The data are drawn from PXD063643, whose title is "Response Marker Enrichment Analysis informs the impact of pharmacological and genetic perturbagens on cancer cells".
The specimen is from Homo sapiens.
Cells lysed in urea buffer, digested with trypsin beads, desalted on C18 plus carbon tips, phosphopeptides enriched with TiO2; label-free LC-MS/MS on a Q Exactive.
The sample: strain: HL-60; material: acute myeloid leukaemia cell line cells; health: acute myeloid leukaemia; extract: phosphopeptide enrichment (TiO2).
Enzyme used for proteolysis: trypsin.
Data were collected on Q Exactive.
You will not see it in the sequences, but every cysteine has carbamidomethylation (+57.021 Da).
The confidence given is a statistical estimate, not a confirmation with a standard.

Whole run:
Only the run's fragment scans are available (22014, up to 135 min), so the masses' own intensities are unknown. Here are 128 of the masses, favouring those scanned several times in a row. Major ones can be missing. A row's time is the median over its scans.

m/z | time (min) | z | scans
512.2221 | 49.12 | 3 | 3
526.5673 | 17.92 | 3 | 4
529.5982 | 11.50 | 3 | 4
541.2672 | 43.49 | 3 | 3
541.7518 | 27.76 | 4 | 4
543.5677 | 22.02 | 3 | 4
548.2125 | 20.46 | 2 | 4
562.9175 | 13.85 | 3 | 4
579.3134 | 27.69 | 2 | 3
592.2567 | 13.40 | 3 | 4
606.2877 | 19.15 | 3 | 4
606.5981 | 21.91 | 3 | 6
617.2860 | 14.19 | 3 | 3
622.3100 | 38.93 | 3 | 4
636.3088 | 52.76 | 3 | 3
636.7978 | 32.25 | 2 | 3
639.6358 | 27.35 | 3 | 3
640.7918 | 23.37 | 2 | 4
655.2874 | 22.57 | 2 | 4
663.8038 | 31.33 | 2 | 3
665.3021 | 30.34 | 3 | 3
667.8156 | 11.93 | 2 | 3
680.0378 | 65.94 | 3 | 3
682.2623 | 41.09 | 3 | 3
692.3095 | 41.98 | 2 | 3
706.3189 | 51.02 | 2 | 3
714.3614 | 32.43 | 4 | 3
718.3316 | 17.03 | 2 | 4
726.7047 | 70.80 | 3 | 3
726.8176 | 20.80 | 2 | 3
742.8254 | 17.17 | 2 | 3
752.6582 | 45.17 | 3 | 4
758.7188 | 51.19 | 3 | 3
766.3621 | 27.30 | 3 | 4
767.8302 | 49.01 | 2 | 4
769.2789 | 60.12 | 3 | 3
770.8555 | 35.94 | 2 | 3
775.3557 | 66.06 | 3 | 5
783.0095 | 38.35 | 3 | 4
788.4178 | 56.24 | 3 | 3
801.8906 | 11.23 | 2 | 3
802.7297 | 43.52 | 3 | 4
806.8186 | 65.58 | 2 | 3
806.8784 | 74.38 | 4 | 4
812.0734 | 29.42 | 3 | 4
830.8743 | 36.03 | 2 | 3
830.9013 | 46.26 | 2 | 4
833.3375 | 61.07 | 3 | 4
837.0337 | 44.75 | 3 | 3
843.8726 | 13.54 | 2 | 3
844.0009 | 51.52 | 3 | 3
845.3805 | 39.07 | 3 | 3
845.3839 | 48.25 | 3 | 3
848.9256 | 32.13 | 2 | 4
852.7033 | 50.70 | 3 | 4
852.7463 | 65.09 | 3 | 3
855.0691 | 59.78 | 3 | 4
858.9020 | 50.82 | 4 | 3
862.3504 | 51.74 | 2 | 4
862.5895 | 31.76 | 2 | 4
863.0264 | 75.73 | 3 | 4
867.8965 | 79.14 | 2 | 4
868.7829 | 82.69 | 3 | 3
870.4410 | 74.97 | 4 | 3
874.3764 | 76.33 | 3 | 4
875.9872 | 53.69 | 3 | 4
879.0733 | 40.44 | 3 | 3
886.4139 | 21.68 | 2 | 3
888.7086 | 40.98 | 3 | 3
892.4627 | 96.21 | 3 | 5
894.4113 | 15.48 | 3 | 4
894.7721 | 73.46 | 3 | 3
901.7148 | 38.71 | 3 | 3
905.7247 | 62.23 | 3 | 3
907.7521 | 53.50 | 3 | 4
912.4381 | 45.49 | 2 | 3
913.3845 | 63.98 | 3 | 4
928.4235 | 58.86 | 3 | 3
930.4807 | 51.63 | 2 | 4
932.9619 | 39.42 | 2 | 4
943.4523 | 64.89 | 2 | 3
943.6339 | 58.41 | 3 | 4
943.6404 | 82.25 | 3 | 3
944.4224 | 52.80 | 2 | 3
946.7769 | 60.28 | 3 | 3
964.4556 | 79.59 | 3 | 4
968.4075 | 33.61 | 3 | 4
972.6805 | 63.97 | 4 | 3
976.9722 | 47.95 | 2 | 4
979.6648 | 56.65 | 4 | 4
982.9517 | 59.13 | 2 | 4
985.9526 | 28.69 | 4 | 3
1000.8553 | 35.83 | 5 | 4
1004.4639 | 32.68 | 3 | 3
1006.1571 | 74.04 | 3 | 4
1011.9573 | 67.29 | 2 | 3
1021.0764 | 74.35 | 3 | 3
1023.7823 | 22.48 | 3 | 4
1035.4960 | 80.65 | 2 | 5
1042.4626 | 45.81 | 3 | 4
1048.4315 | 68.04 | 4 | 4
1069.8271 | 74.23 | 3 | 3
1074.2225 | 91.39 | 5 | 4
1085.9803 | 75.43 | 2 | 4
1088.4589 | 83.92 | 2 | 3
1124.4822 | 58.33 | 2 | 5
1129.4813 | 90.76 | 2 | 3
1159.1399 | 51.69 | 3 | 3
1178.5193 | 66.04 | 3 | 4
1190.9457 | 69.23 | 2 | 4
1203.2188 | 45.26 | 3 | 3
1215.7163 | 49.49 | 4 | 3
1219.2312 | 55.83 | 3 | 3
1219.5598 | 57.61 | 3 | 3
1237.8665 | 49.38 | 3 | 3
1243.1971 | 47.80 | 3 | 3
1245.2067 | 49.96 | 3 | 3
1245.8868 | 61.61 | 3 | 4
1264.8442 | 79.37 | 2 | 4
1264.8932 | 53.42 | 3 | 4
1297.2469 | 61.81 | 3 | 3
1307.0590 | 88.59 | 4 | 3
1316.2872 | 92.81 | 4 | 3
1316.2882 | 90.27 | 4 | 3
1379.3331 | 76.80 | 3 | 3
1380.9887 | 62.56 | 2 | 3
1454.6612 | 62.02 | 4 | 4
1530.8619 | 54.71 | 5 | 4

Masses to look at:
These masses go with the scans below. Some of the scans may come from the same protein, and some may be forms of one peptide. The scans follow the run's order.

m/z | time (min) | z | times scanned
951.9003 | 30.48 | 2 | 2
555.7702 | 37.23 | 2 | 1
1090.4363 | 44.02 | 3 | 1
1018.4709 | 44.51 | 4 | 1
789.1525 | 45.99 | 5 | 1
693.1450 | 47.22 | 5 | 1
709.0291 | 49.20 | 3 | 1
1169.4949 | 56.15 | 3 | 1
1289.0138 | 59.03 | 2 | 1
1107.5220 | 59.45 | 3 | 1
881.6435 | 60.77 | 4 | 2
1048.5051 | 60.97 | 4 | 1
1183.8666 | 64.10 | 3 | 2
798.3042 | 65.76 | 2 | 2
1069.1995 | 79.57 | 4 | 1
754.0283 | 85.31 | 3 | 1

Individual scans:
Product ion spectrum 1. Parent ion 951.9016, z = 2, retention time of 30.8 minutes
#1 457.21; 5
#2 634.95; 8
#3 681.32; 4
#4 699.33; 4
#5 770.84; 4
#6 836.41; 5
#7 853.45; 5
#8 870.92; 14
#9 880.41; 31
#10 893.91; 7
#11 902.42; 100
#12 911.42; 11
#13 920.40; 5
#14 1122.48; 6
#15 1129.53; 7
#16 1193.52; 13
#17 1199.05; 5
Assignments: 457.21 [y(3)] | 699.33 [y(5)] | 836.41 [y(6)] | 1193.52 [y(9)] | 681.32 [y(5)-H2O] | 1129.53 [y(9)-CH4SO]
First choice: S[+79.9663]LDGASVNENHEIYM[+15.9949]K (55%); alternatively SLDGAS[+79.9663]VNENHEIYM[+15.9949]K (35%)
The doubt is over which residue is modified.

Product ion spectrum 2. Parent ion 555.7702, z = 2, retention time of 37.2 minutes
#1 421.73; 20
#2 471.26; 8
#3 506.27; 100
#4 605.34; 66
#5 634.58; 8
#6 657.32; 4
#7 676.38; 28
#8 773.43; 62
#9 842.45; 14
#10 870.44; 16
Assignments: 506.27 [y(4)] | 605.34 [y(5)] | 676.38 [y(6)] | 773.43 [y(7)] | 842.45 [y(8)-H3PO4] | 421.73 [y(8)-H3PO4++] | 471.26 [y(9)-H3PO4++]
First choice: AVS[+79.9663]PAVPFSR (99%)

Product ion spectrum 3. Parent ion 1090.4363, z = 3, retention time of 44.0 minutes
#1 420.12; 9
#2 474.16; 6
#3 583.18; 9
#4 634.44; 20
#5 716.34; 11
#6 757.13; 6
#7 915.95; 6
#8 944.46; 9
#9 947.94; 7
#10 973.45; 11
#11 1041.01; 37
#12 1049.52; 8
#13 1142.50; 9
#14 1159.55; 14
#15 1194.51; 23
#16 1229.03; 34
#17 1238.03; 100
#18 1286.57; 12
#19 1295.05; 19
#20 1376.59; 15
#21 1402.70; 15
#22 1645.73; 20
Assignments: no ion series assigned
First choice: unknown

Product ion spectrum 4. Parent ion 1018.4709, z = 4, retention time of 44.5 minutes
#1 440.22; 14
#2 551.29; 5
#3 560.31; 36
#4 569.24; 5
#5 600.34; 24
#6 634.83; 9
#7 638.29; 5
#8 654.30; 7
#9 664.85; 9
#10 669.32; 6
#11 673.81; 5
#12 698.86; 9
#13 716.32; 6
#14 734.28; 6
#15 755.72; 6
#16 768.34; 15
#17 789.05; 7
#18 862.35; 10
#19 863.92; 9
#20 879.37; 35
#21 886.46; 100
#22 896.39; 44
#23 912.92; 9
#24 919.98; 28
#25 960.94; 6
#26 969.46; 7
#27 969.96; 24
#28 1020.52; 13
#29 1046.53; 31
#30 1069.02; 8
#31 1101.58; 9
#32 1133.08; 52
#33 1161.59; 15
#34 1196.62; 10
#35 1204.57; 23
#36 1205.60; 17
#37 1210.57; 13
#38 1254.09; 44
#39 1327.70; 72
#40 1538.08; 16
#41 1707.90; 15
Assignments: 560.31 [y(5)] | 886.46 [y(8)] | 1101.58 [y(10)] | 551.29 [y(10)++] | 1327.70 [y(12)] | 1069.02 [y(19)++] | 1210.57 [y(22)++] | 1254.09 [y(23)++] | 654.30 [b(5)] | 768.34 [b(6)] | 896.39 [b(7)] | 698.86 [y(13)-H3PO4++] | 919.98 [y(17)-H3PO4++] | 1133.08 [y(21)-H3PO4++] | 1161.59 [y(22)-H3PO4++] | 879.37 [b(7)-NH3] | 669.32 [internal-PNLDTQ]
First choice: FYSQQNQPNLDTQSGPESLLNSQS[+79.9663]PESKPQTPSQTK (85%)

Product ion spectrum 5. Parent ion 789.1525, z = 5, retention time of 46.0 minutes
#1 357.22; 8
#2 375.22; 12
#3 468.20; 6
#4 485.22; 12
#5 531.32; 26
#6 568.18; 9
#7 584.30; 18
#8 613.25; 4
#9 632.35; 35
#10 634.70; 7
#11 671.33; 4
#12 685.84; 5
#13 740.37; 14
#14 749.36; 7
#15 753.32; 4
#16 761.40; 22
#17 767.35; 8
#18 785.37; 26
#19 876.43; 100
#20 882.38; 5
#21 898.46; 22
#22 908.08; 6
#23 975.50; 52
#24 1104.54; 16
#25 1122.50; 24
Assignments: 375.22 [y(3)] | 531.32 [y(5)] | 632.35 [y(6)] | 761.40 [y(7)] | 876.43 [y(8)] | 975.50 [y(9)] | 1104.54 [y(10)] | 584.30 [b(6)] | 671.33 [b(7)] | 785.37 [b(8)] | 898.46 [b(9)] | 357.22 [y(3)-H2O] | 1122.50 [y(20)-H3PO4++] | 468.20 [b(5)-NH3]
First choice: VQGEAVSNIQENTQTPTVQEES[+79.9663]EEEEVDETGVEVK selected as M+1 (35%); alternatively VQGEAVSNIQENTQT[+79.9663]PTVQEESEEEEVDETGVEVK selected as M+1 (25%); alternatively VQGEAVSNIQENTQTPT[+79.9663]VQEESEEEEVDETGVEVK selected as M+1 (20%)
The doubt is over which residue is modified.

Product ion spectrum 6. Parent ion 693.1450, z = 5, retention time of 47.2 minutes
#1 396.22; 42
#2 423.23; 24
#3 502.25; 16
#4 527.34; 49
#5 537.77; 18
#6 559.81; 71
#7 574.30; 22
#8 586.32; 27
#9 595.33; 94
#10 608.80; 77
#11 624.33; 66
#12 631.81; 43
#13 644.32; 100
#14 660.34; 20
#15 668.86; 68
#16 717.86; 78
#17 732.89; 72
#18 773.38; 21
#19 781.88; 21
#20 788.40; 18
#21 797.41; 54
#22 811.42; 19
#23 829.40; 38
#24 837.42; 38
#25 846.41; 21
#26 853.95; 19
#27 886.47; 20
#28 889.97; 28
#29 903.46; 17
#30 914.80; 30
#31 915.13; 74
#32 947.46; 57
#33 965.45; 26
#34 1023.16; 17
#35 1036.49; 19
Assignments: 527.34 [y(4)] | 502.25 [y(8)++] | 537.77 [y(9)++] | 608.80 [y(11)++] | 644.32 [y(12)++] | 717.86 [y(13)++] | 781.88 [y(14)++] | 846.41 [y(15)++] | 947.46 [y(25)+++] | 396.22 [b(5)] | 829.40 [b(16)++] | 559.81 [y(11)-H3PO4++] | 595.33 [y(12)-H3PO4++] | 668.86 [y(13)-H3PO4++] | 732.89 [y(14)-H3PO4++] | 773.38 [y(14)-NH3++] | 797.41 [y(15)-H3PO4++] | 853.95 [y(16)-H3PO4++] | 423.23 [internal-PVPE]
First choice: AGAPVPEPPKEEQQQALEQFAAAAAHST[+79.9663]PVRR (60%); alternatively AGAPVPEPPKEEQQQALEQFAAAAAHS[+79.9663]TPVRR (30%)
The doubt is over which residue is modified.

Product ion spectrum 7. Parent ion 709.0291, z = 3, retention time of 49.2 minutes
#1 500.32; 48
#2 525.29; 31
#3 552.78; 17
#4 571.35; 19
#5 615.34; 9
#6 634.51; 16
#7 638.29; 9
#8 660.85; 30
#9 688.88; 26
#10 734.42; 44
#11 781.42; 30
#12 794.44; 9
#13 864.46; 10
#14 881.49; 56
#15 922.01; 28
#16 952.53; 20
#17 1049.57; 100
Assignments: 881.49 [y(7)] | 952.53 [y(8)] | 1049.57 [y(9)] | 525.29 [y(9)++] | 864.46 [y(7)-NH3]
First choice: TLDCLMAASIPAVEIFM[+15.9949]VK (60%)

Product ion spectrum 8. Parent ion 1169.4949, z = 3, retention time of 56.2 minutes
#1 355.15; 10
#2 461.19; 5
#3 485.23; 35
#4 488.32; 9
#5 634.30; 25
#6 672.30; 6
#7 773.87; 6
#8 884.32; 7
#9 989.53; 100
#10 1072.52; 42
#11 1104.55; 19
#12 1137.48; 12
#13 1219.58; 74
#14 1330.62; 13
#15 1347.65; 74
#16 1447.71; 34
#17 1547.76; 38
Assignments: no ion series assigned
First choice: no peptide assigned

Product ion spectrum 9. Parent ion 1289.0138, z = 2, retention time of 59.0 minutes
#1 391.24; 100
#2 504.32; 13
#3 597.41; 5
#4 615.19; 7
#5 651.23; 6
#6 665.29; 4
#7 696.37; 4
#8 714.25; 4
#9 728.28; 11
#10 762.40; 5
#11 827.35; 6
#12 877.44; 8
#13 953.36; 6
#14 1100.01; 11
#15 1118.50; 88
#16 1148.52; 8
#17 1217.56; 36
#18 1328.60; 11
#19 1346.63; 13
Assignments: 391.24 [y(3)] | 504.32 [y(4)] | 762.40 [y(6)] | 877.44 [y(7)] | 1118.50 [y(10)-H3PO4] | 1217.56 [y(11)-H3PO4] | 1346.63 [y(12)-H3PO4] | 953.36 [b(8)-NH3]
First choice: YGVYEDENYEVGS[+79.9663]DDEEIPFK (90%)

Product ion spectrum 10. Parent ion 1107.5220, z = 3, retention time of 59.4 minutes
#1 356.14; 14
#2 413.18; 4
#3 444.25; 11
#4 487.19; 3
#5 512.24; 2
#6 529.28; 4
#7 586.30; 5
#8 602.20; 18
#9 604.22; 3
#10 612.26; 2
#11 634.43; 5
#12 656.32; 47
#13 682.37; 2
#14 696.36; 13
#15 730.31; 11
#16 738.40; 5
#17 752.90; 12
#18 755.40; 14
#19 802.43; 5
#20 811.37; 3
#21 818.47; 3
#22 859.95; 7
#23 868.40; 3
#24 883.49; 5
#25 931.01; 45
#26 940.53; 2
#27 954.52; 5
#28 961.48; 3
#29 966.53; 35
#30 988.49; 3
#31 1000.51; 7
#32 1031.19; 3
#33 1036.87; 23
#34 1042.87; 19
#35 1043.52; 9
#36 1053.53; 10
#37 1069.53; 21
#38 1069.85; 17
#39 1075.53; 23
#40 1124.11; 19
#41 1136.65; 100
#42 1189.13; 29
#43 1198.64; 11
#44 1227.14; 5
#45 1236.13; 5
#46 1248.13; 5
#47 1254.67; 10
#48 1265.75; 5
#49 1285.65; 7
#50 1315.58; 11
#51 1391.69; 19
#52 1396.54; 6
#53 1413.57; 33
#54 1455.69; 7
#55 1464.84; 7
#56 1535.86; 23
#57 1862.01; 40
Assignments: 444.25 [y(4)] | 656.32 [y(6)] | 755.40 [y(7)] | 883.49 [y(8)] | 954.52 [y(9)] | 356.14 [b(3)] | 487.19 [b(4)] | 602.20 [b(5)] | 730.31 [b(6)] | 1053.53 [b(9)] | 1136.65 [y(11)-H2O]
First choice: PEEMDKPLISLHLVDS[+79.9663]DS[+79.9663]SLAKVPDEAPK (25%); alternatively PEEMDKPLISLHLVDS[+79.9663]DSS[+79.9663]LAKVPDEAPK (20%); alternatively PEEMDKPLIS[+79.9663]LHLVDS[+79.9663]DSSLAKVPDEAPK (15%); alternatively PEEMDKPLISLHLVDSDS[+79.9663]S[+79.9663]LAKVPDEAPK (15%)
The doubt is over which residue is modified.

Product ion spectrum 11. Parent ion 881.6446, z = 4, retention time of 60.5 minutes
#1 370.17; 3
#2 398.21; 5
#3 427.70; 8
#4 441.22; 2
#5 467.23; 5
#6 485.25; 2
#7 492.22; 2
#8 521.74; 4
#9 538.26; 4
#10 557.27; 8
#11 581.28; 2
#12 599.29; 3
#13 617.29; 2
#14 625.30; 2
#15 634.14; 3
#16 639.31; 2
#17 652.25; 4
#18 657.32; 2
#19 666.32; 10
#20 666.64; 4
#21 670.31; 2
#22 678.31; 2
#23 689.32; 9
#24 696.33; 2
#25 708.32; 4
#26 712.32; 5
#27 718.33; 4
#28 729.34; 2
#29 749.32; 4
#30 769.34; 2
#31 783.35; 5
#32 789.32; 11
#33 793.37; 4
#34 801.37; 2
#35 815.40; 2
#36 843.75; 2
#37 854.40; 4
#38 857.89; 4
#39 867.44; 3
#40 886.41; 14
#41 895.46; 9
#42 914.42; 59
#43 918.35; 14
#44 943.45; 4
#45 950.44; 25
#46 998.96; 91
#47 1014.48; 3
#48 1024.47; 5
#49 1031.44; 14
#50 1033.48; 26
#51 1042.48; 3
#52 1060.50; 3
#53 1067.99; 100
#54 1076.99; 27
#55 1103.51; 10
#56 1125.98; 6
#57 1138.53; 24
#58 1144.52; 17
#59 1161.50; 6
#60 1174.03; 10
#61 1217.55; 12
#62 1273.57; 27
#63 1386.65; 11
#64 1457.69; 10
Assignments: no ion series assigned
First choice: none found

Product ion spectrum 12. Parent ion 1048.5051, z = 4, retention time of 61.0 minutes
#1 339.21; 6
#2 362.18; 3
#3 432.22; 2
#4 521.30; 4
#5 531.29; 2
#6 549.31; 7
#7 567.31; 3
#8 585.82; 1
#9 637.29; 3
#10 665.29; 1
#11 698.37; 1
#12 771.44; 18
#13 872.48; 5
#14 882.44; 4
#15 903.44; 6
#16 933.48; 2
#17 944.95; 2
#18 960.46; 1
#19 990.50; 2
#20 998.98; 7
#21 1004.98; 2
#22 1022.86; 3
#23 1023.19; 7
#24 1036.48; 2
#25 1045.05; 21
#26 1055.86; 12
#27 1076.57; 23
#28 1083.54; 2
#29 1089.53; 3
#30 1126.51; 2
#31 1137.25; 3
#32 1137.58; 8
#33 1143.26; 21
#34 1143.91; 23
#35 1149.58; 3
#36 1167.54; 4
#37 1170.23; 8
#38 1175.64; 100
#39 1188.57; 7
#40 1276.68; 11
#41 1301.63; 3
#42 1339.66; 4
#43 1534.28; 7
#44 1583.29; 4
Assignments: 771.44 [y(7)] | 872.48 [y(8)] | 1076.57 [y(10)] | 1175.64 [y(11)] | 1276.68 [y(12)] | 1045.05 [y(20)++] | 665.29 [b(6)] | 698.37 [y(13)-H2O++] | 567.31 [b(6)-H3PO4] | 637.29 [a(6)]
First choice: T[+79.9663]VSSPIPYTPSPSSSRPIS[+79.9663]PGLSYASHTVGFTPPTSLTR selected as M+1 (15%); alternatively T[+79.9663]VSSPIPYTPS[+79.9663]PSSSRPISPGLSYASHTVGFTPPTSLTR selected as M+1 (15%); alternatively T[+79.9663]VSSPIPYT[+79.9663]PSPSSSRPISPGLSYASHTVGFTPPTSLTR selected as M+1 (5%)
The doubt is over which residue is modified.

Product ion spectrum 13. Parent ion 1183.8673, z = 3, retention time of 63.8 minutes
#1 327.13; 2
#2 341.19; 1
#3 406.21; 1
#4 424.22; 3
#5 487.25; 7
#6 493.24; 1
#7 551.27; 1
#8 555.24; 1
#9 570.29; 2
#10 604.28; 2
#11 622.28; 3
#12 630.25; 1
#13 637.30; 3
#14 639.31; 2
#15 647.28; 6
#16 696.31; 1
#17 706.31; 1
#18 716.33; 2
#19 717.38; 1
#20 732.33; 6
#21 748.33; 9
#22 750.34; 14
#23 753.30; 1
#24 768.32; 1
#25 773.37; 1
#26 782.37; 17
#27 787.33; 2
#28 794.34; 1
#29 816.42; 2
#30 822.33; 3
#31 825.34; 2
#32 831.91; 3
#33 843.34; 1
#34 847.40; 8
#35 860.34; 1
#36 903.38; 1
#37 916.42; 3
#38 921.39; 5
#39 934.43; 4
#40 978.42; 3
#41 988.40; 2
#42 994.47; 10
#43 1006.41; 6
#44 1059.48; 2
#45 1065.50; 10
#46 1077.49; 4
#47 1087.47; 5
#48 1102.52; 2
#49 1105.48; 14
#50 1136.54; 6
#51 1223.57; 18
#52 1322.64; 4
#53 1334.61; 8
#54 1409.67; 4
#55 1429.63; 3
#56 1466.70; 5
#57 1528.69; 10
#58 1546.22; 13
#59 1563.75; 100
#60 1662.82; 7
Assignments: 696.31 [y(11)++] | 1322.64 [y(23)++] | 988.40 [b(9)-NH3]
First choice: VTVCDMAQ[+0.9840]VPLEDESVDVAVFCLS[+79.9663]LMGTNIR (25%); alternatively VTVCDMAQVPLEDESVDVAVFCLS[+79.9663]LMGTNIR selected as M+1 (15%); alternatively EMQMNEAKIAECLQTISDLETECLDLRT[+79.9663]K (10%); alternatively VTVCDMAQVPLEDESVDVAVFCLS[+79.9663]LMGTN[+0.9840]IR (10%)

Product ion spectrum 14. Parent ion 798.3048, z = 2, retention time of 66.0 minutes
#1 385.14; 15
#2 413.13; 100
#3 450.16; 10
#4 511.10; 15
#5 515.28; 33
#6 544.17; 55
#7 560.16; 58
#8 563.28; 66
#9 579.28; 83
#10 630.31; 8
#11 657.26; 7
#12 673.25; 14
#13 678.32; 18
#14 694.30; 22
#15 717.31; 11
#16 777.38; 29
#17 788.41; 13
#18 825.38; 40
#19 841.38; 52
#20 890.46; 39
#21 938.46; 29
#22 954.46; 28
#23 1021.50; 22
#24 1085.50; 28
Assignments: 579.28 [y(5)] | 694.30 [y(6)] | 841.38 [y(7)] | 954.46 [y(8)] | 1085.50 [y(9)] | 511.10 [b(4)] | 515.28 [y(5)-CH4SO] | 630.31 [y(6)-CH4SO] | 777.38 [y(7)-CH4SO] | 890.46 [y(8)-CH4SO] | 1021.50 [y(9)-CH4SO] | 413.13 [b(4)-H3PO4] | 544.17 [b(5)-H3PO4] | 657.26 [b(6)-H3PO4]
First choice: [+42.0106]-S[+79.9663]GDEMIFDPTM[+15.9949]SK (75%); alternatively [+42.0106]-S[+79.9663]GDEM[+15.9949]IFDPTMSK (15%)
The doubt is over which residue is modified.

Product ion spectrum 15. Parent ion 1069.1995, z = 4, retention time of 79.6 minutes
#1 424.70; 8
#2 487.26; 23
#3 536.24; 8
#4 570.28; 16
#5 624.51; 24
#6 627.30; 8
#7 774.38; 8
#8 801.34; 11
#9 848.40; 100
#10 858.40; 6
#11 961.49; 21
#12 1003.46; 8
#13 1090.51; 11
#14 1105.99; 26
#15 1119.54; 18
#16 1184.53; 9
Assignments: 848.40 [y(7)] | 424.70 [y(7)++] | 961.49 [y(8)] | 1090.51 [y(9)] | 627.30 [b(6)] | 487.26 [y(4)-NH3]
First choice: DPSVDITQDLVDESEEERFDDM[+15.9949]S[+79.9663]S[+79.9663]PGLELPSCELSR selected as M+1 (15%); alternatively DPSVDITQDLVDES[+79.9663]EEERFDDM[+15.9949]SS[+79.9663]PGLELPSCELSR selected as M+1 (15%); alternatively DPSVDIT[+79.9663]QDLVDESEEERFDDM[+15.9949]SS[+79.9663]PGLELPSCELSR selected as M+1 (10%); alternatively DPS[+79.9663]VDITQDLVDESEEERFDDM[+15.9949]SS[+79.9663]PGLELPSCELSR selected as M+1 (5%)
The doubt is over which residue is modified.

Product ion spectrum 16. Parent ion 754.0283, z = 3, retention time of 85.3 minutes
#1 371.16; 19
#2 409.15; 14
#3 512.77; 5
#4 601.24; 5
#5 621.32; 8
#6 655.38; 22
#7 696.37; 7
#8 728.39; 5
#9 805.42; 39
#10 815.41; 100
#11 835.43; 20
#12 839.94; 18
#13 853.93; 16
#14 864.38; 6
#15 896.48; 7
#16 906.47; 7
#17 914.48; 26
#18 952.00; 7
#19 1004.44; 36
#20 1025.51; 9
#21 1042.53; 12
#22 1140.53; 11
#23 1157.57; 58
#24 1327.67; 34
Assignments: 655.38 [y(5)] | 815.41 [y(6)] | 914.48 [y(7)] | 1042.53 [y(8)] | 1157.57 [y(9)] | 1327.67 [y(11)] | 728.39 [y(12)++] | 805.42 [y(14)++] | 371.16 [b(3)] | 1004.44 [b(9)] | 1025.51 [y(8)-NH3] | 512.77 [y(8)-H2O++] | 1140.53 [y(9)-NH3] | 839.94 [y(15)-H3PO4++] | 835.43 [b(8)-H3PO4] | 906.47 [b(9)-H3PO4] | 409.15 [internal-QLS[+79.9663]]
First choice: [+42.0106]-AEQLS[+79.9663]PGKAVDQVCTFLFK (99%)

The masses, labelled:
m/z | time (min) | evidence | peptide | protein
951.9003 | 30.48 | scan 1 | S[+79.9663]LDGASVNENHEIYM[+15.9949]K (site uncertain) | EPB41L3 (or a close relative)
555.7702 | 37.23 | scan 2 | AVS[+79.9663]PAVPFSR | CIC
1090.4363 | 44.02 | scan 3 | unknown | -
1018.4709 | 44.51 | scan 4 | FYSQQNQPNLDTQSGPESLLNSQS[+79.9663]PESKPQTPSQTK | ZMYM3
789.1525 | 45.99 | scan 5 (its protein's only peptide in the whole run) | VQGEAVSNIQENTQTPTVQEES[+79.9663]EEEEVDETGVEVK selected as M+1 (only a guess) | NACA, if the peptide is right (rests on one peptide)
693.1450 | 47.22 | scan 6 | AGAPVPEPPKEEQQQALEQFAAAAAHST[+79.9663]PVRR (site uncertain) | EPB41L3 (or a close relative)
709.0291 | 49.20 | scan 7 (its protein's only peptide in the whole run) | TLDCLMAASIPAVEIFM[+15.9949]VK (uncertain) | FZD10, if the peptide is right (rests on one peptide)
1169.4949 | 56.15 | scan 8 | unknown | -
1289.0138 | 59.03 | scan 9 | YGVYEDENYEVGS[+79.9663]DDEEIPFK | RNF113A
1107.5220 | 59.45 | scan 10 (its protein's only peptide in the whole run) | PEEMDKPLISLHLVDS[+79.9663]DS[+79.9663]SLAKVPDEAPK (only a guess) | STEAP3, if the peptide is right (rests on one peptide)
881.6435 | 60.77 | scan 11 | unknown | -
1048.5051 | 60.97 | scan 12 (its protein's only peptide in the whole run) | T[+79.9663]VSSPIPYTPSPSSSRPIS[+79.9663]PGLSYASHTVGFTPPTSLTR selected as M+1 (only a guess) | CCDC6, if the peptide is right (rests on one peptide)
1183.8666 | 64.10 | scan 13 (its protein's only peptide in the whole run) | VTVCDMAQ[+0.9840]VPLEDESVDVAVFCLS[+79.9663]LMGTNIR (only a guess) | RRP8, if the peptide is right (rests on one peptide)
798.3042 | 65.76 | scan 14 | [+42.0106]-S[+79.9663]GDEMIFDPTM[+15.9949]SK (site uncertain) | EIF2S2
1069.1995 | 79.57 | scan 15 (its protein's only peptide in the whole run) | DPSVDITQDLVDESEEERFDDM[+15.9949]S[+79.9663]S[+79.9663]PGLELPSCELSR selected as M+1 (only a guess) | PPP4R3A, if the peptide is right (rests on one peptide)
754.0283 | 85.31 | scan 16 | [+42.0106]-AEQLS[+79.9663]PGKAVDQVCTFLFK | RNF113A

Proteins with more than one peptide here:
- Scans 1 and 6: 2 peptides of Isoform 2 of Band 4.1-like protein 3 (EPB41L3, Q9Y2J2-2). These scans cover residues 29-60 and 443-458 of its 865 residues. Each could also come from a close relative.
- Scans 9 and 16: 2 peptides of E3 ubiquitin-protein ligase RNF113A (RNF113A, O15541). These scans cover residues 2-20 and 241-261 of its 343 residues.